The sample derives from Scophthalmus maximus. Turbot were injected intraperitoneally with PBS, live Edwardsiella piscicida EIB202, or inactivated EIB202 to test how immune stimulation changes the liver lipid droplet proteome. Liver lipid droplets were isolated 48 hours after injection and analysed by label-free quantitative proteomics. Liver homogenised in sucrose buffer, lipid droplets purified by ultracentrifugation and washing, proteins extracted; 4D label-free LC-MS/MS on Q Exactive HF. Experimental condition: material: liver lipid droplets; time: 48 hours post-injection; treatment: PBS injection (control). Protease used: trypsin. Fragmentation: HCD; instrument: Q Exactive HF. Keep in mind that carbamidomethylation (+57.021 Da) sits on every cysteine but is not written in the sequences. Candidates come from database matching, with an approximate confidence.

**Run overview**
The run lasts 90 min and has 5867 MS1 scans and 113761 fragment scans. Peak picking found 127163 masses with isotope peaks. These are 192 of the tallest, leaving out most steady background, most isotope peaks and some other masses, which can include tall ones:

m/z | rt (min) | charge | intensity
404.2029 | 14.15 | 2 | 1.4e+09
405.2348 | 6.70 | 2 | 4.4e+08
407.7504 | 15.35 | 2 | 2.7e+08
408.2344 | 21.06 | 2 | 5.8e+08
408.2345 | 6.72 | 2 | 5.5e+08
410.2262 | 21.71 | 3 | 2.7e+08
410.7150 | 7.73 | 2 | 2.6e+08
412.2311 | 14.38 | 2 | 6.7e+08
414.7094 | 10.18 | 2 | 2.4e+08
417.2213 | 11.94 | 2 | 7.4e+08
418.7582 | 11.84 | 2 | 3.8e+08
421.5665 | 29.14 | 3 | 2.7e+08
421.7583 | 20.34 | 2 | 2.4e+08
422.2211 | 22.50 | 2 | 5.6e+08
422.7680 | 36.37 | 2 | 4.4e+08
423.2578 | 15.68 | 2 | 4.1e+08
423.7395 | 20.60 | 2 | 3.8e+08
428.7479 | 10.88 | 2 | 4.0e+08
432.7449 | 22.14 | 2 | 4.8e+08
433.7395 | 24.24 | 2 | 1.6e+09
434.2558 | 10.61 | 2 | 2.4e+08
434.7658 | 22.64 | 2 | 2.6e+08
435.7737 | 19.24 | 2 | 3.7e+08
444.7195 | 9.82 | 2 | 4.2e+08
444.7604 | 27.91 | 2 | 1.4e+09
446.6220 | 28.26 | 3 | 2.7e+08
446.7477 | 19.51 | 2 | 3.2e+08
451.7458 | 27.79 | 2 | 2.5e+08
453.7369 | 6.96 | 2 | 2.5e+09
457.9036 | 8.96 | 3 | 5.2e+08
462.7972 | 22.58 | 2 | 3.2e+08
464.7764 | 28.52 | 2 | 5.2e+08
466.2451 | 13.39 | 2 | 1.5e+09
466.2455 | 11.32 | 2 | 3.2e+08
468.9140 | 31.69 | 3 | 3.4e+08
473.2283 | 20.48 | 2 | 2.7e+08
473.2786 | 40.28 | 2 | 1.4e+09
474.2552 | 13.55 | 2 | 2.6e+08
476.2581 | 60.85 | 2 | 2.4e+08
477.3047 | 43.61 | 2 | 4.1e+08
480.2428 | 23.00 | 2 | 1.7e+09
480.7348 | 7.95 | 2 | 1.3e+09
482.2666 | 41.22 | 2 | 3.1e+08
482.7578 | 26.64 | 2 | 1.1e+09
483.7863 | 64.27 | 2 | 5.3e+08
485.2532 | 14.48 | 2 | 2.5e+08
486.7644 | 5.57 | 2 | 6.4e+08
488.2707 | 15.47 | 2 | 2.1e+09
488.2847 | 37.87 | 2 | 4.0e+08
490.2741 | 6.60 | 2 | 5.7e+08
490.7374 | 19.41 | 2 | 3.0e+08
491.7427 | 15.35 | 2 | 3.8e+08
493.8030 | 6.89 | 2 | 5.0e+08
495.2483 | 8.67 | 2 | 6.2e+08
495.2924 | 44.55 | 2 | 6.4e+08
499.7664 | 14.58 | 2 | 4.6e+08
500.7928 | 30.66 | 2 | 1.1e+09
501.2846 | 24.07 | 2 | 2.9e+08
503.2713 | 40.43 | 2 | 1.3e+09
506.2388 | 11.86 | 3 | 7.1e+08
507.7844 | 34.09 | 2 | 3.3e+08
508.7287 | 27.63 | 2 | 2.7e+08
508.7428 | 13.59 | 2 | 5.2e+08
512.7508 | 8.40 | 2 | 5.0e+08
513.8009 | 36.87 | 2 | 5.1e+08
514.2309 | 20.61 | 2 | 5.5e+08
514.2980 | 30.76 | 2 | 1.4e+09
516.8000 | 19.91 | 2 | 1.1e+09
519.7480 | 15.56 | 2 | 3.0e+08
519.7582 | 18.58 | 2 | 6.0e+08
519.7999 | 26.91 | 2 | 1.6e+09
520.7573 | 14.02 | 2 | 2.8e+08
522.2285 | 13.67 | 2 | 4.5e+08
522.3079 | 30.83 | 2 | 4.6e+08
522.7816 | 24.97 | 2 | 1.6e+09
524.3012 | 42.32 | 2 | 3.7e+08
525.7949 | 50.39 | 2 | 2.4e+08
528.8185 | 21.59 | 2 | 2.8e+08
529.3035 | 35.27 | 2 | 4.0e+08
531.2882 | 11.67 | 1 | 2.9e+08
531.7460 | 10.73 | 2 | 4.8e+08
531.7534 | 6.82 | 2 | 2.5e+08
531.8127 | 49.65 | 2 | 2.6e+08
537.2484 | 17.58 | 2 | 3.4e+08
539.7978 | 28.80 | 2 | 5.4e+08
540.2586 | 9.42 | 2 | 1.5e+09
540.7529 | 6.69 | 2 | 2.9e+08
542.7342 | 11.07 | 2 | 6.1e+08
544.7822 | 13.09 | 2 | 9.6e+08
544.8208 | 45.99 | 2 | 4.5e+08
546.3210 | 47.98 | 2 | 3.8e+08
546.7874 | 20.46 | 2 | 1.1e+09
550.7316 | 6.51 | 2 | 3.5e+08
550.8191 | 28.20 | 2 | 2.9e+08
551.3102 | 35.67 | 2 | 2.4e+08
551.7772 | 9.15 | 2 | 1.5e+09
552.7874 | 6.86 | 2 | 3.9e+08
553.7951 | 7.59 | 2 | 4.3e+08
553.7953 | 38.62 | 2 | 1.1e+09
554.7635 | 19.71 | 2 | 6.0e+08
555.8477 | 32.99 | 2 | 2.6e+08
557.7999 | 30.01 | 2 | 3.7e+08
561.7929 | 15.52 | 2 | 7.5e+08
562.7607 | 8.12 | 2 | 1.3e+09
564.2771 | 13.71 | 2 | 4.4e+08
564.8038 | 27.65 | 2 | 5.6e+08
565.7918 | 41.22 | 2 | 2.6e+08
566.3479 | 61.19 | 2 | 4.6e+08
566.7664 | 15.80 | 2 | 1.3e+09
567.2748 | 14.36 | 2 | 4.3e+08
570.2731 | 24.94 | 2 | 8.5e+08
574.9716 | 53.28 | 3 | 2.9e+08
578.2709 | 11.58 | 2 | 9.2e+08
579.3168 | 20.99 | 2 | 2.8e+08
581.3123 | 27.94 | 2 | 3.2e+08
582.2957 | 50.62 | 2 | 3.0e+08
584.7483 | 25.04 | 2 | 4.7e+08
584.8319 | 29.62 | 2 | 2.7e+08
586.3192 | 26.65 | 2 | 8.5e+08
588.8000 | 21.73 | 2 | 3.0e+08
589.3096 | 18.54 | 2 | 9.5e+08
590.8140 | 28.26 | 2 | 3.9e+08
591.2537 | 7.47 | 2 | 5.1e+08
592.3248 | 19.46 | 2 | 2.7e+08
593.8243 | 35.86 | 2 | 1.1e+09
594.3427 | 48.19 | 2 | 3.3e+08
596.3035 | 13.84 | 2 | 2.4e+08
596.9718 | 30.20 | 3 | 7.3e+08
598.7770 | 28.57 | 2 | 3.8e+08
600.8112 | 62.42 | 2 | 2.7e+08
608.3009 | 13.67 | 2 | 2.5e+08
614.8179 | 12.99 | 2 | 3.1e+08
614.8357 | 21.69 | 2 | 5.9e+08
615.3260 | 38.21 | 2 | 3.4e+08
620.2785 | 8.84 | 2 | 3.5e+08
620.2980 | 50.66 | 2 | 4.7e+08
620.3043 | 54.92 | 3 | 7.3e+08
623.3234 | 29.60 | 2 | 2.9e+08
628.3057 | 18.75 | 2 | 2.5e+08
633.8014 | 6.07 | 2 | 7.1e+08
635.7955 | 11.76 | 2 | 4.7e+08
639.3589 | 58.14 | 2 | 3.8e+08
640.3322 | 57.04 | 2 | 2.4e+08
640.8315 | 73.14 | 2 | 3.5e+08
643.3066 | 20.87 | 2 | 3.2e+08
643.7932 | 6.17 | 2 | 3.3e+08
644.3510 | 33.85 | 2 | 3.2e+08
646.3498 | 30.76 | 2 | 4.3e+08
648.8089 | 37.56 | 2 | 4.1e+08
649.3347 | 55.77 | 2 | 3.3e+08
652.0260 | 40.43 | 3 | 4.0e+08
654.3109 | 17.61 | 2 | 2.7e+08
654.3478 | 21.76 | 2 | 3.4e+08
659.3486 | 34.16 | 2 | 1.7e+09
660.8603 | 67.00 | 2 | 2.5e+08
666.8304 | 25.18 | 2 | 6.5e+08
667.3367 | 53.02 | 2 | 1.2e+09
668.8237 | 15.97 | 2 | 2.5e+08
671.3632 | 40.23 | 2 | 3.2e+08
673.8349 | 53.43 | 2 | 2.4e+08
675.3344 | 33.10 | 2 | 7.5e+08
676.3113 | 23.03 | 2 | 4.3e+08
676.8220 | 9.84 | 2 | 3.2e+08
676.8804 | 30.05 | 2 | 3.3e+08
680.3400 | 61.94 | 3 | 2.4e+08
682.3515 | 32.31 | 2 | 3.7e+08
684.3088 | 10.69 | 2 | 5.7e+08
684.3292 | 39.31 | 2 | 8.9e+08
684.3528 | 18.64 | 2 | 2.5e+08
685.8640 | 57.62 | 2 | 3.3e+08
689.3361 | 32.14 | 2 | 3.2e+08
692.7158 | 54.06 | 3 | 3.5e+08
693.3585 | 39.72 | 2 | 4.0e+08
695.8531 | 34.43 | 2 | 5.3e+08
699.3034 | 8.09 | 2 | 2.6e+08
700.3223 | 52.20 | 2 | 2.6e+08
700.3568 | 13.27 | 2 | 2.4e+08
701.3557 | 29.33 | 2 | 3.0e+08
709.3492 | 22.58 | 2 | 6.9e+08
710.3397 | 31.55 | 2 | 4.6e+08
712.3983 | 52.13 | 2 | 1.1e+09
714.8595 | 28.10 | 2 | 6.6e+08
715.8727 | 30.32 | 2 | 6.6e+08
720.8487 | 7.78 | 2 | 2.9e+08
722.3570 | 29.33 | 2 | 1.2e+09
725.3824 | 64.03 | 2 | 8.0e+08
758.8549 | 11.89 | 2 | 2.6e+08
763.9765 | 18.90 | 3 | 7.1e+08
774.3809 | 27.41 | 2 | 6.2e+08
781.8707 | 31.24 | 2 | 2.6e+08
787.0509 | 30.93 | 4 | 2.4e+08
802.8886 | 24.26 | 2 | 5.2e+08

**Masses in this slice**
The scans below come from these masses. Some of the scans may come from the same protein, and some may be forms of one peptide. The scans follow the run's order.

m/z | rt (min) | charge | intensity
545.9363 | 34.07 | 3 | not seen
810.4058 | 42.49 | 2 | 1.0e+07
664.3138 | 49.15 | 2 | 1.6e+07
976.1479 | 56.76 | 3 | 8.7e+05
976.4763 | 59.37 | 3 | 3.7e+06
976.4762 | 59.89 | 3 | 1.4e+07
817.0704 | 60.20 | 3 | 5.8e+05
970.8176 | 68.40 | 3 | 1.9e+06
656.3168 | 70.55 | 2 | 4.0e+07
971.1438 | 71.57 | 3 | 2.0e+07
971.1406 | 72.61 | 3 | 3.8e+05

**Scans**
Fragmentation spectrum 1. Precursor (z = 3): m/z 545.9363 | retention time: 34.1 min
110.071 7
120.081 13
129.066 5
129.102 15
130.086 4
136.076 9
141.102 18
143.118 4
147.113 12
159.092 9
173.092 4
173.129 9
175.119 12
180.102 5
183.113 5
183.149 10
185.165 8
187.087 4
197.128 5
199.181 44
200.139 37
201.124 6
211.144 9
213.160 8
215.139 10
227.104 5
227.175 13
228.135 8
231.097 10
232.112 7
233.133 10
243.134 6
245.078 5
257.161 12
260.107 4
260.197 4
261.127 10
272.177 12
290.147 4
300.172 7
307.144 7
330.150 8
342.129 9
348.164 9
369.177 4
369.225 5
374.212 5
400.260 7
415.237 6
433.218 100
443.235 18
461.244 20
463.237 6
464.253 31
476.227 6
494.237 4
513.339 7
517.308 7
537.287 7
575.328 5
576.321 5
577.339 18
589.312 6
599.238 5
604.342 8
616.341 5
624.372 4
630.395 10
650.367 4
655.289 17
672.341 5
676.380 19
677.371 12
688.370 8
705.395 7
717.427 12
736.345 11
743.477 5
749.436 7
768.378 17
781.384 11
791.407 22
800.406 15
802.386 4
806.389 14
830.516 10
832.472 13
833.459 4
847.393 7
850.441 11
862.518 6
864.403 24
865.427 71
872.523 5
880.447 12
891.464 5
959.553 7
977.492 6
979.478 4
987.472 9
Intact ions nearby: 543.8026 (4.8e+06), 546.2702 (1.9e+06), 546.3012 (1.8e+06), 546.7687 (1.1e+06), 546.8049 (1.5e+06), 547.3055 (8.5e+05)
Proposed sequence: IM(ox)SIPEDEQIGM(ox)LK (90%)
Peak labels: 147.113 -> y1, 260.197 -> y2, 464.253 -> y4, 577.339 -> y5, 705.395 -> y6, 261.127 -> b2, 348.164 -> b3, 461.244 -> b4, 129.102 -> y1-H2O, 130.086 -> y1-NH3, 513.339 -> y5-CH4SO, 688.370 -> y6-NH3, 197.128 -> b2-CH4SO, 330.150 -> b3-H2O, 443.235 -> b4-H2O, 233.133 -> a2
Probably co-isolated: NIQM(ox)LWDR, 2+, precursor 546.27. Ions: 175.119 -> y1, 228.135 -> b2, 290.147 -> y2, 476.227 -> y3, 589.312 -> y4, 736.345 -> y5, 864.403 -> y6, 977.492 -> y7

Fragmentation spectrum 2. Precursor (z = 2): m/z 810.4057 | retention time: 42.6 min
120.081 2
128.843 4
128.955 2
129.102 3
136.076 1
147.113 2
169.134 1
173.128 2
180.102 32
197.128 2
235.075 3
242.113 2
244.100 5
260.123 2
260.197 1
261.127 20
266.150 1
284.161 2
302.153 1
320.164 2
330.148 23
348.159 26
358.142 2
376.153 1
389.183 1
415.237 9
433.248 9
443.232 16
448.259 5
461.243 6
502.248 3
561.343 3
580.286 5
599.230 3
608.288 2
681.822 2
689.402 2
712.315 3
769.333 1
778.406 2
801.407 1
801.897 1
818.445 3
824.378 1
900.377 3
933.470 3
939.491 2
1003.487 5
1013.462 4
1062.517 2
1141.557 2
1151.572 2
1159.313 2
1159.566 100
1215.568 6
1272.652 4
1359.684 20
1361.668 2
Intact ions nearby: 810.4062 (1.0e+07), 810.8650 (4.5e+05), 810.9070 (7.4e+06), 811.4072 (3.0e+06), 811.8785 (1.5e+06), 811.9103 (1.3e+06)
Against scan 1, the neutral mass is about 15.99 Da lighter. Shared peaks include that scan's b2, b3, b4, y1 and y2. Shifted by that mass: that scan's y4 to 448.259, y5 to 561.343, y6 to 689.402.
Proposed sequence: IM(ox)SIPEDEQIGMLK (99%)
Peak labels: 147.113 -> y1, 260.197 -> y2, 448.259 -> y4, 561.343 -> y5, 689.402 -> y6, 818.445 -> y7, 933.470 -> y8, 1062.517 -> y9, 1159.566 -> y10, 580.286 -> y10²⁺, 1272.652 -> y11, 1359.684 -> y12, 261.127 -> b2, 348.159 -> b3, 461.243 -> b4, 129.102 -> y1-H2O, 1141.557 -> y10-H2O, 197.128 -> b2-CH4SO, 284.161 -> b3-CH4SO, 330.148 -> b3-H2O, 443.232 -> b4-H2O, 320.164 -> a3, 433.248 -> a4, 778.406 -> parent-CH4SO²⁺, 801.407 -> parent-H2O²⁺, 801.897 -> parent-NH3²⁺, 235.075 -> int. M(ox)S, 302.153 -> int. IGM, 415.237 -> int. IGML, 599.230 -> int. PEDEQ, 712.315 -> int. PEDEQI

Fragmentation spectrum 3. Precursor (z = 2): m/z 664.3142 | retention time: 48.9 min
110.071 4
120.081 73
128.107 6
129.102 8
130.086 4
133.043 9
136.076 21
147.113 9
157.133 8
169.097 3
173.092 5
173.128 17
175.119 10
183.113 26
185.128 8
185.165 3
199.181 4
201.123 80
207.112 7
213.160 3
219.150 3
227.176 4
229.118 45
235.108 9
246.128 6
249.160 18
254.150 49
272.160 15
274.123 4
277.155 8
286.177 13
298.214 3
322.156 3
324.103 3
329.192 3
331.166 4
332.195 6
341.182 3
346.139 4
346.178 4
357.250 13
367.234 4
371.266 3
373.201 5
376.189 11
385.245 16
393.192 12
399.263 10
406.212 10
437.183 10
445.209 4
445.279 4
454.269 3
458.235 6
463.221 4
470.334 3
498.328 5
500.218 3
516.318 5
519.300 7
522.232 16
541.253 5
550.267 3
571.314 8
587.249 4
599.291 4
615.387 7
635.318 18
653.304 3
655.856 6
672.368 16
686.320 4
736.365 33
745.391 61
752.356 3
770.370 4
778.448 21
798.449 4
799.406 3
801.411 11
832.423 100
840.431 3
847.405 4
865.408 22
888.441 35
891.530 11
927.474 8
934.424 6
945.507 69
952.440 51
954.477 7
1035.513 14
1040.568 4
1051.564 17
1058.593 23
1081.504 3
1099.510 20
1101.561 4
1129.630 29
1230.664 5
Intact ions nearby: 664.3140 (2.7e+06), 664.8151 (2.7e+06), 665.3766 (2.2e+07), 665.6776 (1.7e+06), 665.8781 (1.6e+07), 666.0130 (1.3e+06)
Proposed sequence: DLFSETLEAM(ox)R (99%)
Peak labels: 175.119 -> y1, 322.156 -> y2, 393.192 -> y3, 522.232 -> y4, 635.318 -> y5, 736.365 -> y6, 865.408 -> y7, 952.440 -> y8, 1099.510 -> y9, 229.118 -> b2, 376.189 -> b3, 463.221 -> b4, 329.192 -> y3-CH4SO, 458.235 -> y4-CH4SO, 672.368 -> y6-CH4SO, 801.411 -> y7-CH4SO, 847.405 -> y7-H2O, 888.441 -> y8-CH4SO, 934.424 -> y8-H2O, 1035.513 -> y9-CH4SO, 1081.504 -> y9-H2O, 541.253 -> y9-H2O²⁺, 445.209 -> b4-H2O, 201.123 -> a2, 120.081 -> F immonium
Probably co-isolated: LYCIYVAIGQK, 2+, precursor 664.36. Ions: 147.113 -> y1, 277.155 -> b2, 332.195 -> y3, 437.183 -> b3, 445.279 -> y4, 516.318 -> y5, 550.267 -> b4, 615.387 -> y6, 778.448 -> y7, 891.530 -> y8, 1051.564 -> y9

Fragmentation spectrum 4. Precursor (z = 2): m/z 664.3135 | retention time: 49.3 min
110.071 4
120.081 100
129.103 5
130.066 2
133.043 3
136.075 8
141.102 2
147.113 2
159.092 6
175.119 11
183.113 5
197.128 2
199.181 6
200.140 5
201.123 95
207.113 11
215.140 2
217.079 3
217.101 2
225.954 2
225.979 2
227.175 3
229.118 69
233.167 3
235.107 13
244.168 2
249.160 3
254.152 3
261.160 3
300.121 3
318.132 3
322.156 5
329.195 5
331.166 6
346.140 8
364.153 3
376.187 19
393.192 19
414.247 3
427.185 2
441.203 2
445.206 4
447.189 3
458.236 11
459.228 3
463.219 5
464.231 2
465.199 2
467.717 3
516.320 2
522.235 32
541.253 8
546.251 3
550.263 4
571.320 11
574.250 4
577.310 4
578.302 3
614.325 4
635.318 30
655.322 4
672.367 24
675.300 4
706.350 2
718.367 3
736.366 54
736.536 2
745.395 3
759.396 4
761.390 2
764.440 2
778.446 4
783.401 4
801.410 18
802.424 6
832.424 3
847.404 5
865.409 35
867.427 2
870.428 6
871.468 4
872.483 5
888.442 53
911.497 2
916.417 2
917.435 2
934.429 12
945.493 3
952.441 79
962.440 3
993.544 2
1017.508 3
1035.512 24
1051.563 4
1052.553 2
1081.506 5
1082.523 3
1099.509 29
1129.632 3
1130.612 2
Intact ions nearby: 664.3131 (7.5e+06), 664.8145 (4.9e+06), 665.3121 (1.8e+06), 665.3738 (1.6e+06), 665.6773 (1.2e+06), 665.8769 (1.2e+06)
The same precursor as scan 3 and at about the same time. The peaks in common include that scan's y2, y3, y4, y5, y6, y7, y8 and y9.
Proposed sequence: DLFSETLEAM(ox)R (99%)
Peak labels: 175.119 -> y1, 322.156 -> y2, 393.192 -> y3, 522.235 -> y4, 635.318 -> y5, 736.366 -> y6, 865.409 -> y7, 952.441 -> y8, 1099.509 -> y9, 550.263 -> y9²⁺, 229.118 -> b2, 376.187 -> b3, 463.219 -> b4, 329.195 -> y3-CH4SO, 458.236 -> y4-CH4SO, 571.320 -> y5-CH4SO, 672.367 -> y6-CH4SO, 801.410 -> y7-CH4SO, 847.404 -> y7-H2O, 888.442 -> y8-CH4SO, 934.429 -> y8-H2O, 467.717 -> y8-H2O²⁺, 1035.512 -> y9-CH4SO, 1081.506 -> y9-H2O, 541.253 -> y9-H2O²⁺, 445.206 -> b4-H2O, 574.250 -> b5-H2O, 675.300 -> b6-H2O, 201.123 -> a2, 197.128 -> int. TL-H2O, 207.113 -> int. FS-CO, 215.140 -> int. TL, 233.167 -> int. LF-CO, 235.107 -> int. FS, 261.160 -> int. LF, 300.121 -> int. SET-H2O, 318.132 -> int. SET, 346.140 -> int. FSE-H2O, 364.153 -> int. FSE, 465.199 -> int. FSET, 120.081 -> F immonium

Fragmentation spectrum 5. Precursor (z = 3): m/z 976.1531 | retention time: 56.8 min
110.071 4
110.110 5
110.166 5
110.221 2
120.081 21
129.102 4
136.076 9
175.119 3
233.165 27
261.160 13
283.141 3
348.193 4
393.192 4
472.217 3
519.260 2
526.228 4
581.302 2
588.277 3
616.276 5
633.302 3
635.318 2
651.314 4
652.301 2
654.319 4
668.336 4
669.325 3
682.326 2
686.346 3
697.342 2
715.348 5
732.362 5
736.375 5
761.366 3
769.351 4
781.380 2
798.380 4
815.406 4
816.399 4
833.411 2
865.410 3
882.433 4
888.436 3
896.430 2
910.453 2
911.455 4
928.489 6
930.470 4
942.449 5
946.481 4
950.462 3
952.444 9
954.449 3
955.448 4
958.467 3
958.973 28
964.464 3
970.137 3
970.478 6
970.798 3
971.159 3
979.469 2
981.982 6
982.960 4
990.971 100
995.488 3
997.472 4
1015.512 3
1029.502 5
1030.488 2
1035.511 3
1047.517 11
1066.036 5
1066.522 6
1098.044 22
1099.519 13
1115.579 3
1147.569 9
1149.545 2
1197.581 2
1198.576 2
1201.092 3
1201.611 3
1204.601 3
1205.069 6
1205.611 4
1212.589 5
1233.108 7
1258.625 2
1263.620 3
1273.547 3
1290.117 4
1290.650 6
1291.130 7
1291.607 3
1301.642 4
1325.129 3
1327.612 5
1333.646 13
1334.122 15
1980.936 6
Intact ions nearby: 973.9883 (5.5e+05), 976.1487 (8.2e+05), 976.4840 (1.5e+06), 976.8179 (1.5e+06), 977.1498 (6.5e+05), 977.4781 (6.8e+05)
Against scan 3, this peptide measures about 1598.82 Da heavier. The peaks in common include that scan's y1, y3, y5, y6, y7, y8 and y9.
Proposed sequence: FLSNGNVTIPGQQDKDLFSETLEAM(ox)R (90%)
Peak labels: 175.119 -> y1, 393.192 -> y3, 635.318 -> y5, 736.375 -> y6, 865.410 -> y7, 952.444 -> y8, 1099.519 -> y9, 1212.589 -> y10, 1327.612 -> y11, 942.449 -> y16²⁺, 1980.936 -> y17, 990.971 -> y17²⁺, 1047.517 -> y18²⁺, 1098.044 -> y19²⁺, 1147.569 -> y20²⁺, 1204.601 -> y21²⁺, 1233.108 -> y22²⁺, 1290.117 -> y23²⁺, 1333.646 -> y24²⁺, 261.160 -> b2, 348.193 -> b3, 519.260 -> b5, 633.302 -> b6, 732.362 -> b7, 833.411 -> b8, 1035.511 -> y9-CH4SO, 1263.620 -> y11-CH4SO, 958.973 -> y17-CH4SO²⁺, 981.982 -> y17-H2O²⁺, 1015.512 -> y18-CH4SO²⁺, 1066.036 -> y19-CH4SO²⁺, 1115.579 -> y20-CH4SO²⁺, 1301.642 -> y24-CH4SO²⁺, 1325.129 -> y24-NH3²⁺, 616.276 -> b6-NH3, 715.348 -> b7-NH3, 815.406 -> b8-H2O, 816.399 -> b8-NH3, 928.489 -> b9-H2O, 979.469 -> b18-NH3²⁺, 1258.625 -> b23-H2O²⁺, 233.165 -> a2, 970.137 -> parent-H2O³⁺, 970.478 -> parent-NH3³⁺, 283.141 -> int. PGQ, 526.228 -> int. PGQQD, 654.319 -> int. PGQQDK, 120.081 -> F immonium

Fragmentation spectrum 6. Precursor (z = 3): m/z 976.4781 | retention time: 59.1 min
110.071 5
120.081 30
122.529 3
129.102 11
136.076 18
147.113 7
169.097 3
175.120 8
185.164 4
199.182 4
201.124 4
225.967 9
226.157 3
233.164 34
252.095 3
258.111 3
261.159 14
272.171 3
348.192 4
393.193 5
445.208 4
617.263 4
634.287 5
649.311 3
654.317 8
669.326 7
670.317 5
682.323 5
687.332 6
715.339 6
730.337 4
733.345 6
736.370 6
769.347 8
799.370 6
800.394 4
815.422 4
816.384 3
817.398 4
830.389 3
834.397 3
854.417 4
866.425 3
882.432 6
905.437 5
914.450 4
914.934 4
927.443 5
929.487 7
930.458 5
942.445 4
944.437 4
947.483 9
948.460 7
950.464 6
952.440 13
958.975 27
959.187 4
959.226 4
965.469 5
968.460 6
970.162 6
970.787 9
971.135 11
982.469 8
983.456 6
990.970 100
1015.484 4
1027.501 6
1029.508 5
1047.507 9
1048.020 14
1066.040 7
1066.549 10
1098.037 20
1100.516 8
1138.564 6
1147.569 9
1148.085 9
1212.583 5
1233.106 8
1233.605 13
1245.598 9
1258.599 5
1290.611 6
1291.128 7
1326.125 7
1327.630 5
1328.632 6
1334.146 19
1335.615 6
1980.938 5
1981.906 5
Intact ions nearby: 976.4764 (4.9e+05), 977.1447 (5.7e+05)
Compared with scan 5, the neutral mass is about 0.98 Da heavier. Shared peaks include that scan's y11, y16²⁺, y17, y17²⁺, y18²⁺, y19²⁺, y20²⁺ and y22²⁺. Moved by the same mass, divided by the ion's charge: scan 5's b6 to 634.287, b7 to 733.345, b8 to 834.397, y23²⁺ to 1290.611, y24²⁺ to 1334.146.
Proposed sequence: FLSN(deam)GNVTIPGQQDKDLFSETLEAM(ox)R (95%); FLSNGN(deam)VTIPGQQDKDLFSETLEAM(ox)R (5%)
Too few site-determining ions to place the modification firmly.
Peak labels for the first candidate: 175.120 -> y1, 393.193 -> y3, 736.370 -> y6, 952.440 -> y8, 1212.583 -> y10, 1327.630 -> y11, 942.445 -> y16²⁺, 1980.938 -> y17, 990.970 -> y17²⁺, 1047.507 -> y18²⁺, 1098.037 -> y19²⁺, 1147.569 -> y20²⁺, 1233.106 -> y22²⁺, 1290.611 -> y23²⁺, 1334.146 -> y24²⁺, 261.159 -> b2, 348.192 -> b3, 634.287 -> b6, 733.345 -> b7, 834.397 -> b8, 947.483 -> b9, 958.975 -> y17-CH4SO²⁺, 982.469 -> y17-NH3²⁺, 1066.040 -> y19-CH4SO²⁺, 1138.564 -> y20-H2O²⁺, 445.208 -> b4-H2O, 617.263 -> b6-NH3, 715.339 -> b7-H2O, 816.384 -> b8-H2O, 929.487 -> b9-H2O, 930.458 -> b9-NH3, 1027.501 -> b10-NH3, 233.164 -> a2, 970.787 -> parent-NH3³⁺, 201.124 -> int. LS, 654.317 -> int. PGQQDK, 120.081 -> F immonium, 1066.549 -> y19-CH4SO²⁺+i, 1233.605 -> y22²⁺+i, 1328.632 -> y11+i

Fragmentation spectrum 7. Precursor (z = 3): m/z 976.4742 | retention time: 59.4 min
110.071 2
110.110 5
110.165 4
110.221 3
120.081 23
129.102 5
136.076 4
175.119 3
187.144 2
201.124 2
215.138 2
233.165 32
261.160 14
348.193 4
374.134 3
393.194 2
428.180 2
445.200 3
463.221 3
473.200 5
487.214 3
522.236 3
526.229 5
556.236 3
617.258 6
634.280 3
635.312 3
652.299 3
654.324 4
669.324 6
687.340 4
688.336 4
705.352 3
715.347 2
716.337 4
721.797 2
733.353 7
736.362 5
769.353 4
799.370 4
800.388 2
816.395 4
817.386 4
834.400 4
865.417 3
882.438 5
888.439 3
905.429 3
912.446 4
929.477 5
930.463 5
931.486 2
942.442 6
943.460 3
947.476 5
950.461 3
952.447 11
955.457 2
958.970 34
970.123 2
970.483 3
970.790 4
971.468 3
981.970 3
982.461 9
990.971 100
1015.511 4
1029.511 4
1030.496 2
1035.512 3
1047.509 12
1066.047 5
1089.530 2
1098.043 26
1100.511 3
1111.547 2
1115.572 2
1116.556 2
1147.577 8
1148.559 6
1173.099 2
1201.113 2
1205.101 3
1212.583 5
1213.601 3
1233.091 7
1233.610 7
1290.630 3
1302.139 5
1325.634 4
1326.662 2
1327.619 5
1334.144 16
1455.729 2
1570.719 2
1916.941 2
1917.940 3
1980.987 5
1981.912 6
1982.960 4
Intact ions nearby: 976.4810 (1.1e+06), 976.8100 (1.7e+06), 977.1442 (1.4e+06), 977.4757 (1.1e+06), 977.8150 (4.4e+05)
The same precursor as scan 6 and at about the same time. Recurring here: scan 6's y16²⁺, y17²⁺, y18²⁺, y19²⁺, y20²⁺, y22²⁺, y23²⁺ and y24²⁺.
Proposed sequence: FLSN(deam)GNVTIPGQQDKDLFSETLEAM(ox)R (98%)
Peak labels: 175.119 -> y1, 393.194 -> y3, 522.236 -> y4, 635.312 -> y5, 736.362 -> y6, 865.417 -> y7, 952.447 -> y8, 1212.583 -> y10, 1327.619 -> y11, 1455.729 -> y12, 1570.719 -> y13, 942.442 -> y16²⁺, 990.971 -> y17²⁺, 1047.509 -> y18²⁺, 1098.043 -> y19²⁺, 1147.577 -> y20²⁺, 1233.091 -> y22²⁺, 1290.630 -> y23²⁺, 1334.144 -> y24²⁺, 261.160 -> b2, 348.193 -> b3, 463.221 -> b4, 634.280 -> b6, 733.353 -> b7, 834.400 -> b8, 947.476 -> b9, 888.439 -> y8-CH4SO, 1035.512 -> y9-CH4SO, 905.429 -> y15-NH3²⁺, 1916.941 -> y17-CH4SO, 958.970 -> y17-CH4SO²⁺, 981.970 -> y17-H2O²⁺, 982.461 -> y17-NH3²⁺, 1015.511 -> y18-CH4SO²⁺, 1089.530 -> y19-NH3²⁺, 1115.572 -> y20-CH4SO²⁺, 1201.113 -> y22-CH4SO²⁺, 1302.139 -> y24-CH4SO²⁺, 1325.634 -> y24-NH3²⁺, 445.200 -> b4-H2O, 617.258 -> b6-NH3, 715.347 -> b7-H2O, 716.337 -> b7-NH3, 816.395 -> b8-H2O, 817.386 -> b8-NH3, 929.477 -> b9-H2O, 930.463 -> b9-NH3, 233.165 -> a2, 970.483 -> parent-H2O³⁺, 970.790 -> parent-NH3³⁺, 187.144 -> int. TI-CO, 201.124 -> int. LS, 215.138 -> int. TI, 374.134 -> int. SN(deam)GN, 487.214 -> int. QDKD, 526.229 -> int. PGQQD, 654.324 -> int. PGQQDK, 120.081 -> F immonium, 1917.940 -> y17-CH4SO+i

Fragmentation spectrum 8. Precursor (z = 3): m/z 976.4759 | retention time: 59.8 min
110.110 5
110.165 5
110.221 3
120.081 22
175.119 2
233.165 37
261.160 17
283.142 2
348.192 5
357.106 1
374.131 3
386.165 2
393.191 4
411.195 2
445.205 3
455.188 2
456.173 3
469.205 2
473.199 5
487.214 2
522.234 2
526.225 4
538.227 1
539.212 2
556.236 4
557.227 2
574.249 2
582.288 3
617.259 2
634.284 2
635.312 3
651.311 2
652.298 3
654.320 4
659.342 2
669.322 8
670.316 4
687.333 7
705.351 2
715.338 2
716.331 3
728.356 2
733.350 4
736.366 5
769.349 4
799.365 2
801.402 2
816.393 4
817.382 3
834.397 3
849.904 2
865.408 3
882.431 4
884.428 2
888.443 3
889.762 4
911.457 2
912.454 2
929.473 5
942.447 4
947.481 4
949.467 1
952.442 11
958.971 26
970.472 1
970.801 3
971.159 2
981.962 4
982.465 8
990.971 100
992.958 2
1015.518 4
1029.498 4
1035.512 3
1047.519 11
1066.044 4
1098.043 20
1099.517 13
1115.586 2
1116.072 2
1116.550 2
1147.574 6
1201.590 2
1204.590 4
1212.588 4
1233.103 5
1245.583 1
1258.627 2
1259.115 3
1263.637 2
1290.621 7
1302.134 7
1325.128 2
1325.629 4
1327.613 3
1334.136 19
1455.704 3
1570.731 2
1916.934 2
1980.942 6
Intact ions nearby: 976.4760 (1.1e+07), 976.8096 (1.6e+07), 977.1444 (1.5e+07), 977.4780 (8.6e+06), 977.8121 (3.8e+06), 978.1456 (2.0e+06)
Same precursor as scan 7 and at about the same time. Recurring here: scan 7's y16²⁺, y17²⁺, y18²⁺, y19²⁺, y20²⁺, y22²⁺, y23²⁺ and y24²⁺.
Proposed sequence: FLSN(deam)GNVTIPGQQDKDLFSETLEAM(ox)R (99%)
Peak labels: 175.119 -> y1, 393.191 -> y3, 522.234 -> y4, 635.312 -> y5, 736.366 -> y6, 865.408 -> y7, 952.442 -> y8, 1099.517 -> y9, 1212.588 -> y10, 1327.613 -> y11, 1455.704 -> y12, 728.356 -> y12²⁺, 1570.731 -> y13, 849.904 -> y14²⁺, 942.447 -> y16²⁺, 1980.942 -> y17, 990.971 -> y17²⁺, 1047.519 -> y18²⁺, 1098.043 -> y19²⁺, 1147.574 -> y20²⁺, 1204.590 -> y21²⁺, 1233.103 -> y22²⁺, 1290.621 -> y23²⁺, 1334.136 -> y24²⁺, 889.762 -> y24³⁺, 261.160 -> b2, 348.192 -> b3, 634.284 -> b6, 733.350 -> b7, 834.397 -> b8, 947.481 -> b9, 888.443 -> y8-CH4SO, 1035.512 -> y9-CH4SO, 1916.934 -> y17-CH4SO, 958.971 -> y17-CH4SO²⁺, 981.962 -> y17-H2O²⁺, 982.465 -> y17-NH3²⁺, 1015.518 -> y18-CH4SO²⁺, 1066.044 -> y19-CH4SO²⁺, 1302.134 -> y24-CH4SO²⁺, 1325.128 -> y24-H2O²⁺, 1325.629 -> y24-NH3²⁺, 445.205 -> b4-H2O, 617.259 -> b6-NH3, 715.338 -> b7-H2O, 716.331 -> b7-NH3, 816.393 -> b8-H2O, 817.382 -> b8-NH3, 929.473 -> b9-H2O, 1259.115 -> b23-H2O²⁺, 233.165 -> a2, 970.472 -> parent-H2O³⁺, 970.801 -> parent-NH3³⁺, 283.142 -> int. PGQ, 374.131 -> int. SN(deam)GN, 386.165 -> int. N(deam)GNV, 487.214 -> int. QDKD, 526.225 -> int. PGQQD, 654.320 -> int. PGQQDK, 120.081 -> F immonium

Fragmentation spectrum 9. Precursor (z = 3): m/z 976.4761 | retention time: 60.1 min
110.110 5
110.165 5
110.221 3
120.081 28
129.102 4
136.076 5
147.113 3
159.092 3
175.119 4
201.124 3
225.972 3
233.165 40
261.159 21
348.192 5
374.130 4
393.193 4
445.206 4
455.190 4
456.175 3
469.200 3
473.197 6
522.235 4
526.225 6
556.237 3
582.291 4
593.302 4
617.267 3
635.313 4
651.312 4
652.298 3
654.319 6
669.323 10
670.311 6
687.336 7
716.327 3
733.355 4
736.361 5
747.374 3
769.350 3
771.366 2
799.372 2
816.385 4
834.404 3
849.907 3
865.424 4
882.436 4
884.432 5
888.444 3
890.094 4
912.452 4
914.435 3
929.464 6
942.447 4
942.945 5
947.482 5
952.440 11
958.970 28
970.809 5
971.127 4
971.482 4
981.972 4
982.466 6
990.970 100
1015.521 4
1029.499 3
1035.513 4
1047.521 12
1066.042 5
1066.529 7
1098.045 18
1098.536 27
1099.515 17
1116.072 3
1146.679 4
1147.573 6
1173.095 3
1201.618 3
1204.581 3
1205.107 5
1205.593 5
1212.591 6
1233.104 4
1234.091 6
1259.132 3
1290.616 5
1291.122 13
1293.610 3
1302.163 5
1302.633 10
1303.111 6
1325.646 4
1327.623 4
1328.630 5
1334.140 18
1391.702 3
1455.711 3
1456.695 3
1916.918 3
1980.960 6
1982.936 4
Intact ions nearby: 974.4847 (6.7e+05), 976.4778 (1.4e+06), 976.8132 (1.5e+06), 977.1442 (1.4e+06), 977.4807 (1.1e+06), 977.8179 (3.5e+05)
The same precursor as scan 8 and at about the same time. Shared peaks include that scan's y17²⁺, y18²⁺, y19²⁺, y20²⁺, y21²⁺, y22²⁺, y23²⁺ and y24²⁺.
Proposed sequence: FLSN(deam)GNVTIPGQQDKDLFSETLEAM(ox)R (99%)
Peak labels: 175.119 -> y1, 393.193 -> y3, 522.235 -> y4, 635.313 -> y5, 736.361 -> y6, 865.424 -> y7, 952.440 -> y8, 1099.515 -> y9, 1212.591 -> y10, 1327.623 -> y11, 1455.711 -> y12, 849.907 -> y14²⁺, 942.447 -> y16²⁺, 1980.960 -> y17, 990.970 -> y17²⁺, 1047.521 -> y18²⁺, 1098.045 -> y19²⁺, 1147.573 -> y20²⁺, 1204.581 -> y21²⁺, 1233.104 -> y22²⁺, 1290.616 -> y23²⁺, 1334.140 -> y24²⁺, 261.159 -> b2, 348.192 -> b3, 733.355 -> b7, 834.404 -> b8, 947.482 -> b9, 888.444 -> y8-CH4SO, 1035.513 -> y9-CH4SO, 958.970 -> y17-CH4SO²⁺, 981.972 -> y17-H2O²⁺, 982.466 -> y17-NH3²⁺, 1015.521 -> y18-CH4SO²⁺, 1066.042 -> y19-CH4SO²⁺, 445.206 -> b4-H2O, 617.267 -> b6-NH3, 716.327 -> b7-NH3, 816.385 -> b8-H2O, 929.464 -> b9-H2O, 1259.132 -> b23-H2O²⁺, 233.165 -> a2, 970.809 -> parent-NH3³⁺, 201.124 -> int. LS, 374.130 -> int. SN(deam)GN, 526.225 -> int. PGQQD, 654.319 -> int. PGQQDK, 120.081 -> F immonium, 942.945 -> y16²⁺+i, 1291.122 -> y23²⁺+i, 1328.630 -> y11+i

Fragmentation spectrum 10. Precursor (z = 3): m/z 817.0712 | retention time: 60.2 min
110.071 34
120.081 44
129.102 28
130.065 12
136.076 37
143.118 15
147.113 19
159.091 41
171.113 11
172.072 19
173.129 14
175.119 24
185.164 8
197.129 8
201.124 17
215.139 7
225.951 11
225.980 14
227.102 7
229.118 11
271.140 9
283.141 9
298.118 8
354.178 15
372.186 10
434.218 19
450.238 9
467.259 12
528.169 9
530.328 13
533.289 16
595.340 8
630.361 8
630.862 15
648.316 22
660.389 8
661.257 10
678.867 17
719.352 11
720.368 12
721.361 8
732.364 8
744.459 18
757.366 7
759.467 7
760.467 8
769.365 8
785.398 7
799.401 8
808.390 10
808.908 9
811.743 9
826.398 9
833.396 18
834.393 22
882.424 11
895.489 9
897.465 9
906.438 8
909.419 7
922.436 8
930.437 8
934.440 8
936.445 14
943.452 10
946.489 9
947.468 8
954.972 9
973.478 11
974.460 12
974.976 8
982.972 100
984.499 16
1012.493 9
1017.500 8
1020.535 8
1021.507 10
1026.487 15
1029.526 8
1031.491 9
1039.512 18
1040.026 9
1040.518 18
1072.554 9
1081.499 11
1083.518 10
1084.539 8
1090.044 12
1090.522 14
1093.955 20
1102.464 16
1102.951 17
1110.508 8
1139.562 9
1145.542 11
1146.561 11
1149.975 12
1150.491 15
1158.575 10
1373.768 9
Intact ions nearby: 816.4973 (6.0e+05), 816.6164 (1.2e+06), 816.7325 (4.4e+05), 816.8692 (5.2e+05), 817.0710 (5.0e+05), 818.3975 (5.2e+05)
Proposed sequence: GNVTIPGQQDKDLFSETLEAMR (90%)
Peak labels: 175.119 -> y1, 720.368 -> y6, 936.445 -> y8, 1083.518 -> y9, 934.440 -> y16²⁺, 982.972 -> y17²⁺, 1039.512 -> y18²⁺, 1090.044 -> y19²⁺, 1139.562 -> y20²⁺, 172.072 -> b2, 271.140 -> b3, 372.186 -> b4, 769.365 -> y13-NH3²⁺, 833.396 -> y14-NH3²⁺, 974.460 -> y17-NH3²⁺, 354.178 -> b4-H2O, 467.259 -> b5-H2O, 283.141 -> int. PGQ, 120.081 -> F immonium

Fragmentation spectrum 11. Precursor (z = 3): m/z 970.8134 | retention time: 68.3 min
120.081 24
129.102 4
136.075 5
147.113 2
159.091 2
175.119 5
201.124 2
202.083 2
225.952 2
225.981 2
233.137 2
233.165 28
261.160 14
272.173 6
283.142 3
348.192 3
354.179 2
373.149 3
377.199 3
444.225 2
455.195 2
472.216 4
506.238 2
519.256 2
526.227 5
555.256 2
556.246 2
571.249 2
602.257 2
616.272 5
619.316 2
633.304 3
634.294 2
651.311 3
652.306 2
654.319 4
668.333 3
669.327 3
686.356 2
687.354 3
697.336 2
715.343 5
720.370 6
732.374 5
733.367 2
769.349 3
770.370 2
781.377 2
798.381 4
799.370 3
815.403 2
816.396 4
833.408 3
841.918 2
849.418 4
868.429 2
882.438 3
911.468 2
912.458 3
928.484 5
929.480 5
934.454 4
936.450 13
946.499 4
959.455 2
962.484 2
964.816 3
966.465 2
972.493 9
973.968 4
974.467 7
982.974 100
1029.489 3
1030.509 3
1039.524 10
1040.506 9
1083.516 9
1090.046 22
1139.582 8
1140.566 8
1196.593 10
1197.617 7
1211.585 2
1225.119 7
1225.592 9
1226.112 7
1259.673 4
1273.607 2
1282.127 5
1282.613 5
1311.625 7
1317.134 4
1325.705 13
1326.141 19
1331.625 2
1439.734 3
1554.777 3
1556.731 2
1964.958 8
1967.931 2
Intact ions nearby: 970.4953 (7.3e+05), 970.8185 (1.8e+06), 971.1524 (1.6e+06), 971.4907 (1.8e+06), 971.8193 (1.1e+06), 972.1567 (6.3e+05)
Against scan 5, this peptide measures about 16.02 Da lighter. Shared peaks include scan 5's b2, b3, b5, b6, b7, b8 and y1. Shifted by that mass, divided by the ion's charge: scan 5's y6 to 720.370, y9 to 1083.516, y10 to 1196.593, y16²⁺ to 934.454, y17 to 1964.958.
Proposed sequence: FLSNGNVTIPGQQDKDLFSETLEAMR (99%)
Peak labels: 175.119 -> y1, 377.199 -> y3, 506.238 -> y4, 619.316 -> y5, 720.370 -> y6, 849.418 -> y7, 936.450 -> y8, 1083.516 -> y9, 1196.593 -> y10, 1311.625 -> y11, 1439.734 -> y12, 1554.777 -> y13, 841.918 -> y14²⁺, 934.454 -> y16²⁺, 1964.958 -> y17, 982.974 -> y17²⁺, 1039.524 -> y18²⁺, 1090.046 -> y19²⁺, 1139.582 -> y20²⁺, 1225.119 -> y22²⁺, 1282.127 -> y23²⁺, 261.160 -> b2, 348.192 -> b3, 519.256 -> b5, 633.304 -> b6, 732.374 -> b7, 833.408 -> b8, 946.499 -> b9, 769.349 -> y13-NH3²⁺, 973.968 -> y17-H2O²⁺, 974.467 -> y17-NH3²⁺, 1030.509 -> y18-H2O²⁺, 1273.607 -> y23-NH3²⁺, 1317.134 -> y24-NH3²⁺, 444.225 -> b4-H2O, 616.272 -> b6-NH3, 715.343 -> b7-NH3, 815.403 -> b8-H2O, 816.396 -> b8-NH3, 928.484 -> b9-H2O, 929.480 -> b9-NH3, 1211.585 -> b12-NH3, 233.165 -> a2, 964.816 -> parent-H2O³⁺, 201.124 -> int. LS, 202.083 -> int. SN, 283.142 -> int. PGQ, 373.149 -> int. SNGN, 526.227 -> int. PGQQD, 654.319 -> int. PGQQDK, 120.081 -> F immonium

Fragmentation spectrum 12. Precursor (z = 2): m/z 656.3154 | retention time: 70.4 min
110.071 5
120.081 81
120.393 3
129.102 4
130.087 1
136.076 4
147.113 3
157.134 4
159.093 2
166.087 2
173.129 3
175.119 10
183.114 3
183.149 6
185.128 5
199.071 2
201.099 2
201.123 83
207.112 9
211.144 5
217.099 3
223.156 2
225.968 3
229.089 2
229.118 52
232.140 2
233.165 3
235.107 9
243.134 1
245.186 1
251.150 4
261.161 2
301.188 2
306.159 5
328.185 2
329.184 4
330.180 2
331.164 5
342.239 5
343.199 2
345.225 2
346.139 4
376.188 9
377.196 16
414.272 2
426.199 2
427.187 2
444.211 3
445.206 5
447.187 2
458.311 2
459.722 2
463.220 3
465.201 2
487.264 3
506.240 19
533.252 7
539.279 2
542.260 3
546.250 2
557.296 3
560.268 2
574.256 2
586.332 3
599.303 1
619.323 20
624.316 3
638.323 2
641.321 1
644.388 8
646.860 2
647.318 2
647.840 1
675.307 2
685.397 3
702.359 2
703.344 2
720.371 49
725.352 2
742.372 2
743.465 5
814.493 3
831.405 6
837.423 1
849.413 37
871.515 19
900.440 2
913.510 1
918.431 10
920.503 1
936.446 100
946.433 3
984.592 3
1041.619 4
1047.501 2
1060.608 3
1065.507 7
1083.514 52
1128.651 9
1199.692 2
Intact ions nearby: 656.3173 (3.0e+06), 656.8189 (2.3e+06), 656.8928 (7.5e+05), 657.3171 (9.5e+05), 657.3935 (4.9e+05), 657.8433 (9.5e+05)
Against scan 4, this peptide measures about 16.00 Da lighter. Shared peaks include scan 4's b2, b3, b4 and y1. Moved by the same mass: that scan's y2 to 306.159, y3 to 377.196, y4 to 506.240, y5 to 619.323, y6 to 720.371.
Proposed sequence: DLFSETLEAMR (99%)
Peak labels: 175.119 -> y1, 306.159 -> y2, 377.196 -> y3, 506.240 -> y4, 619.323 -> y5, 720.371 -> y6, 849.413 -> y7, 936.446 -> y8, 1083.514 -> y9, 542.260 -> y9²⁺, 229.118 -> b2, 376.188 -> b3, 463.220 -> b4, 702.359 -> y6-H2O, 703.344 -> y6-NH3, 831.405 -> y7-H2O, 918.431 -> y8-H2O, 459.722 -> y8-H2O²⁺, 1065.507 -> y9-H2O, 533.252 -> y9-H2O²⁺, 445.206 -> b4-H2O, 574.256 -> b5-H2O, 201.123 -> a2, 207.112 -> int. FS-CO, 217.099 -> int. FS-H2O, 233.165 -> int. LF-CO, 235.107 -> int. FS, 243.134 -> int. LE, 261.161 -> int. LF, 465.201 -> int. FSET, 120.081 -> F immonium
Probably co-isolated: LASGLGAVWILGR, 2+, precursor 656.89. Ions: 185.128 -> b2, 232.140 -> y2, 329.184 -> b4, 345.225 -> y3, 458.311 -> y4, 644.388 -> y5, 814.493 -> y7, 871.515 -> y8, 1041.619 -> y10, 1128.651 -> y11, 1199.692 -> y12

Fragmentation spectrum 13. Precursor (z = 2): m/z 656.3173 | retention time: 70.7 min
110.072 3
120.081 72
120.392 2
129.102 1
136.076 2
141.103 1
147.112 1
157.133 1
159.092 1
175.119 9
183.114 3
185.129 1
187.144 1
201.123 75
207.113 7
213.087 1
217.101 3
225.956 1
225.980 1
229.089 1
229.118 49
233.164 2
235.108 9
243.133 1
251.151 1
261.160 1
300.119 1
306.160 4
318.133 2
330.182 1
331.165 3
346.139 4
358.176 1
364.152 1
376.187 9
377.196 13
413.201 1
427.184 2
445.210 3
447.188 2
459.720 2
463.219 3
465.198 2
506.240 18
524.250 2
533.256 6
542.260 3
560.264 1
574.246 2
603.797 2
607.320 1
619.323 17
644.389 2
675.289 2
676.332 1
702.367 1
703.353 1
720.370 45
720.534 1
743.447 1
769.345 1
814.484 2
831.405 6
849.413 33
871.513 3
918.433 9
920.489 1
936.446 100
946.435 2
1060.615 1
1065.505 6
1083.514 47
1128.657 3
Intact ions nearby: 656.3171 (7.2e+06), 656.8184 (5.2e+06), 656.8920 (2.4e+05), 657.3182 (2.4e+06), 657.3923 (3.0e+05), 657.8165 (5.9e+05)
The same precursor as scan 12 and at about the same time. Shared peaks include that scan's y3, y4, y5, y6, y7, y8, y9 and y9²⁺.
Proposed sequence: DLFSETLEAMR (99%)
Peak labels: 175.119 -> y1, 306.160 -> y2, 377.196 -> y3, 506.240 -> y4, 619.323 -> y5, 720.370 -> y6, 849.413 -> y7, 936.446 -> y8, 1083.514 -> y9, 542.260 -> y9²⁺, 229.118 -> b2, 376.187 -> b3, 463.219 -> b4, 702.367 -> y6-H2O, 831.405 -> y7-H2O, 918.433 -> y8-H2O, 459.720 -> y8-H2O²⁺, 1065.505 -> y9-H2O, 533.256 -> y9-H2O²⁺, 358.176 -> b3-H2O, 445.210 -> b4-H2O, 574.246 -> b5-H2O, 201.123 -> a2, 207.113 -> int. FS-CO, 233.164 -> int. LF-CO, 235.108 -> int. FS, 243.133 -> int. LE, 261.160 -> int. LF, 346.139 -> int. FSE-H2O, 364.152 -> int. FSE, 465.198 -> int. FSET, 120.081 -> F immonium

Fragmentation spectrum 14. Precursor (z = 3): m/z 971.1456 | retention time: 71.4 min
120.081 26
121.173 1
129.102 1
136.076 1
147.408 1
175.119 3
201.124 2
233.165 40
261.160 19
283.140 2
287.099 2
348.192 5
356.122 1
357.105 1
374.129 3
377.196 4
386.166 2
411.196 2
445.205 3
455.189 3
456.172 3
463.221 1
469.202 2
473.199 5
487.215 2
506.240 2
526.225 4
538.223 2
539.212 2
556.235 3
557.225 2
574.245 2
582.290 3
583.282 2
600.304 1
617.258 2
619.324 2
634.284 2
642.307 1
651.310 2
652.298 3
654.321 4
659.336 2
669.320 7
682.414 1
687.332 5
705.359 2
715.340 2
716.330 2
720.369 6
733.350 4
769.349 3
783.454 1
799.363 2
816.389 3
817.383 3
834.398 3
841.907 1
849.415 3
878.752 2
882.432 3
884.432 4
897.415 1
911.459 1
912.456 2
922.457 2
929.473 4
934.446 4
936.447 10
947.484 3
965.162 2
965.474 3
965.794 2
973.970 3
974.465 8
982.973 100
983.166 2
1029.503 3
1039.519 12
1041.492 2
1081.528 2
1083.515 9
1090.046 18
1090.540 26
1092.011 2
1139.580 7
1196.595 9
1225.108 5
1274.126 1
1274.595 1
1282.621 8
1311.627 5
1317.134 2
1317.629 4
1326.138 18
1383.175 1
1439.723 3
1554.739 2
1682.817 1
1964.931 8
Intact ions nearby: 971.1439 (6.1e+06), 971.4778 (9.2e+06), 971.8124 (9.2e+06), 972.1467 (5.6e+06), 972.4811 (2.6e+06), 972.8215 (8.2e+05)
Relative to scan 11, this peptide measures about 1.00 Da heavier. The peaks in common include scan 11's y14²⁺, y16²⁺, y17, y17²⁺, y18²⁺, y19²⁺, y20²⁺ and y22²⁺. Moved by the same mass, divided by the ion's charge: that scan's b8 to 834.398, b9 to 947.484, y23²⁺ to 1282.621.
Proposed sequence: FLSN(deam)GNVTIPGQQDKDLFSETLEAMR (99%)
Peak labels: 175.119 -> y1, 377.196 -> y3, 506.240 -> y4, 619.324 -> y5, 720.369 -> y6, 849.415 -> y7, 936.447 -> y8, 1083.515 -> y9, 1196.595 -> y10, 1311.627 -> y11, 1439.723 -> y12, 1554.739 -> y13, 1682.817 -> y14, 841.907 -> y14²⁺, 934.446 -> y16²⁺, 1964.931 -> y17, 982.973 -> y17²⁺, 1039.519 -> y18²⁺, 1090.046 -> y19²⁺, 1139.580 -> y20²⁺, 1225.108 -> y22²⁺, 1282.621 -> y23²⁺, 1326.138 -> y24²⁺, 884.432 -> y24³⁺, 261.160 -> b2, 348.192 -> b3, 463.221 -> b4, 634.284 -> b6, 733.350 -> b7, 834.398 -> b8, 947.484 -> b9, 897.415 -> y15-NH3²⁺, 973.970 -> y17-H2O²⁺, 974.465 -> y17-NH3²⁺, 1081.528 -> y19-NH3²⁺, 1317.134 -> y24-H2O²⁺, 1317.629 -> y24-NH3²⁺, 445.205 -> b4-H2O, 617.258 -> b6-NH3, 715.340 -> b7-H2O, 716.330 -> b7-NH3, 816.389 -> b8-H2O, 929.473 -> b9-H2O, 233.165 -> a2, 705.359 -> a7, 965.474 -> parent-NH3³⁺, 201.124 -> int. LS, 283.140 -> int. PGQ, 287.099 -> int. N(deam)GN, 374.129 -> int. SN(deam)GN, 386.166 -> int. N(deam)GNV, 411.196 -> int. PGQQ, 487.215 -> int. QDKD, 526.225 -> int. PGQQD, 654.321 -> int. PGQQDK, 120.081 -> F immonium, 1090.540 -> y19²⁺+i

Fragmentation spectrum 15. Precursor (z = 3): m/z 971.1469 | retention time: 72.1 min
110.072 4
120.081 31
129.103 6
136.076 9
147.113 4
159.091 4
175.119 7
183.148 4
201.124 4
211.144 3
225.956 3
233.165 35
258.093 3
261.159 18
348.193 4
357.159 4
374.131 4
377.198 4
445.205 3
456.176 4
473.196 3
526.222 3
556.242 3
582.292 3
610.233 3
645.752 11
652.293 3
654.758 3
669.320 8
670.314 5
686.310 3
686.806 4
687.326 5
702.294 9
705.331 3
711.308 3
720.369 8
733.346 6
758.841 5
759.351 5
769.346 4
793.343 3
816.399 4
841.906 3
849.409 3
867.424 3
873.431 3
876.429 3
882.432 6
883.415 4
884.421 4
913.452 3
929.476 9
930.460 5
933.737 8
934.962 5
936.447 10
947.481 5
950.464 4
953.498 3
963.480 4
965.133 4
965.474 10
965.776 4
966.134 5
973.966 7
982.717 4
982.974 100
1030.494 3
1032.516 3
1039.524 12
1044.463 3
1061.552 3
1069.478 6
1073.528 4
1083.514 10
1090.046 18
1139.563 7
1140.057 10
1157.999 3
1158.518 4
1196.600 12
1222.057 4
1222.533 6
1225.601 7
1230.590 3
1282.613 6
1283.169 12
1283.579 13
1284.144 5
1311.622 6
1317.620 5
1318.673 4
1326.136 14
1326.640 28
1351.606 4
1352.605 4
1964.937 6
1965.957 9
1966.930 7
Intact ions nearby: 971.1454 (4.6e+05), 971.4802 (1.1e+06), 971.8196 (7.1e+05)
The same precursor as scan 14. Recurring here: that scan's y17, y17²⁺, y18²⁺, y19²⁺, y20²⁺, y23²⁺, y24²⁺ and y24³⁺.
Proposed sequence: FLSN(deam)GNVTIPGQQDKDLFSETLEAMR (50%); FLSNGN(deam)VTIPGQQDKDLFSETLEAMR (40%)
Too few site-determining ions to place the modification firmly.
Peak labels for the first candidate: 175.119 -> y1, 377.198 -> y3, 720.369 -> y6, 849.409 -> y7, 936.447 -> y8, 1083.514 -> y9, 1196.600 -> y10, 1311.622 -> y11, 841.906 -> y14²⁺, 1964.937 -> y17, 982.974 -> y17²⁺, 1039.524 -> y18²⁺, 1090.046 -> y19²⁺, 1139.563 -> y20²⁺, 1282.613 -> y23²⁺, 1326.136 -> y24²⁺, 884.421 -> y24³⁺, 261.159 -> b2, 348.193 -> b3, 733.346 -> b7, 947.481 -> b9, 973.966 -> y17-H2O²⁺, 1030.494 -> y18-H2O²⁺, 1317.620 -> y24-NH3²⁺, 445.205 -> b4-H2O, 816.399 -> b8-H2O, 929.476 -> b9-H2O, 930.460 -> b9-NH3, 233.165 -> a2, 965.133 -> parent-H2O³⁺, 965.474 -> parent-NH3³⁺, 183.148 -> int. IP-CO, 201.124 -> int. LS, 211.144 -> int. IP, 374.131 -> int. SN(deam)GN, 526.222 -> int. PGQQD, 120.081 -> F immonium, 1140.057 -> y20²⁺+i, 1326.640 -> y24²⁺+i

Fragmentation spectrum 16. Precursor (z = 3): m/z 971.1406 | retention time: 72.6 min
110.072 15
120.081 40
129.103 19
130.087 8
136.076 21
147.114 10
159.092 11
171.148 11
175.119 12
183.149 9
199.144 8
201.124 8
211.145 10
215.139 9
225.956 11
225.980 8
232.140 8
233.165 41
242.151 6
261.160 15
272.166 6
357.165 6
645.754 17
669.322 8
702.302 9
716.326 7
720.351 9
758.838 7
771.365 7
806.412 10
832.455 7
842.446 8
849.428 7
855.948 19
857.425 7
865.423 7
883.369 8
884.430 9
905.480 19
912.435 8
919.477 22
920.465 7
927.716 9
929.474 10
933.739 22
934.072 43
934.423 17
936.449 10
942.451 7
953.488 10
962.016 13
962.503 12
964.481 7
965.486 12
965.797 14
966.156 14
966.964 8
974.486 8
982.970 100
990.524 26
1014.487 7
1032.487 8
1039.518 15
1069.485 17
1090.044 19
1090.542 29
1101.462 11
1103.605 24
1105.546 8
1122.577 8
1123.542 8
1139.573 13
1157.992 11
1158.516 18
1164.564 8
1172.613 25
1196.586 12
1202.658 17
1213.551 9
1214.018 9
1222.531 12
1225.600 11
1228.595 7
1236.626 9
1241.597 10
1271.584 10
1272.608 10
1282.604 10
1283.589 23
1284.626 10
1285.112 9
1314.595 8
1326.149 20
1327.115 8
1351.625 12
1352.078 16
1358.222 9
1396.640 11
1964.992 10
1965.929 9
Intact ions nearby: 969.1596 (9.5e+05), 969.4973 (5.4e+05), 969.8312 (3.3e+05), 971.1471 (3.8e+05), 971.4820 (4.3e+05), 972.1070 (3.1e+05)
The same precursor as scan 14. Recurring here: that scan's y10, y17²⁺, y18²⁺, y19²⁺, y20²⁺, y23²⁺, y24²⁺ and y24³⁺.
Proposed sequence: FLSN(deam)GNVTIPGQQDKDLFSETLEAMR (50%); FLSNGN(deam)VTIPGQQDKDLFSETLEAMR (35%)
Peak labels for the first candidate: 175.119 -> y1, 849.428 -> y7, 936.449 -> y8, 1196.586 -> y10, 720.351 -> y12²⁺, 982.970 -> y17²⁺, 1039.518 -> y18²⁺, 1090.044 -> y19²⁺, 1139.573 -> y20²⁺, 1282.604 -> y23²⁺, 1326.149 -> y24²⁺, 884.430 -> y24³⁺, 261.160 -> b2, 716.326 -> b7-NH3, 929.474 -> b9-H2O, 233.165 -> a2, 965.486 -> parent-NH3³⁺, 120.081 -> F immonium, 1090.542 -> y19²⁺+i

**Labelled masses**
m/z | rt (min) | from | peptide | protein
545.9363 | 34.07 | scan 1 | IM(ox)SIPEDEQIGM(ox)LK | Myosin-9 (A0A8D2ZMV8)
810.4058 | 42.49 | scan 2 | IM(ox)SIPEDEQIGMLK | Myosin-9 (A0A8D2ZMV8)
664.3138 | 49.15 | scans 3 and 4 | DLFSETLEAM(ox)R | Myosin-9 (A0A8D2ZMV8)
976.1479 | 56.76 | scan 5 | FLSNGNVTIPGQQDKDLFSETLEAM(ox)R | Myosin-9 (A0A8D2ZMV8)
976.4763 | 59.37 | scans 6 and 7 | FLSN(deam)GNVTIPGQQDKDLFSETLEAM(ox)R | Myosin-9 (A0A8D2ZMV8)
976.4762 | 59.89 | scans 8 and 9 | FLSN(deam)GNVTIPGQQDKDLFSETLEAM(ox)R | Myosin-9 (A0A8D2ZMV8)
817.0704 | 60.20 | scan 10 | GNVTIPGQQDKDLFSETLEAMR | Myosin-9 (A0A8D2ZMV8)
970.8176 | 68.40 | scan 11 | FLSNGNVTIPGQQDKDLFSETLEAMR | Myosin-9 (A0A8D2ZMV8)
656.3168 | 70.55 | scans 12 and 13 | DLFSETLEAMR | Myosin-9 (A0A8D2ZMV8)
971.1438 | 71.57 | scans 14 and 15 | FLSN(deam)GNVTIPGQQDKDLFSETLEAMR | Myosin-9 (A0A8D2ZMV8)
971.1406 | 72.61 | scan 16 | FLSN(deam)GNVTIPGQQDKDLFSETLEAMR (uncertain) | Myosin-9 (A0A8D2ZMV8)

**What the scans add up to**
- Scans 1, 2, 3, 4, 5, 6, 7, 8, 9, 10, 11, 12, 13, 14, 15 and 16: 4 peptides of Myosin-9 (LOC118288546, A0A8D2ZMV8). These scans cover residues 307-346 of its 1959 residues.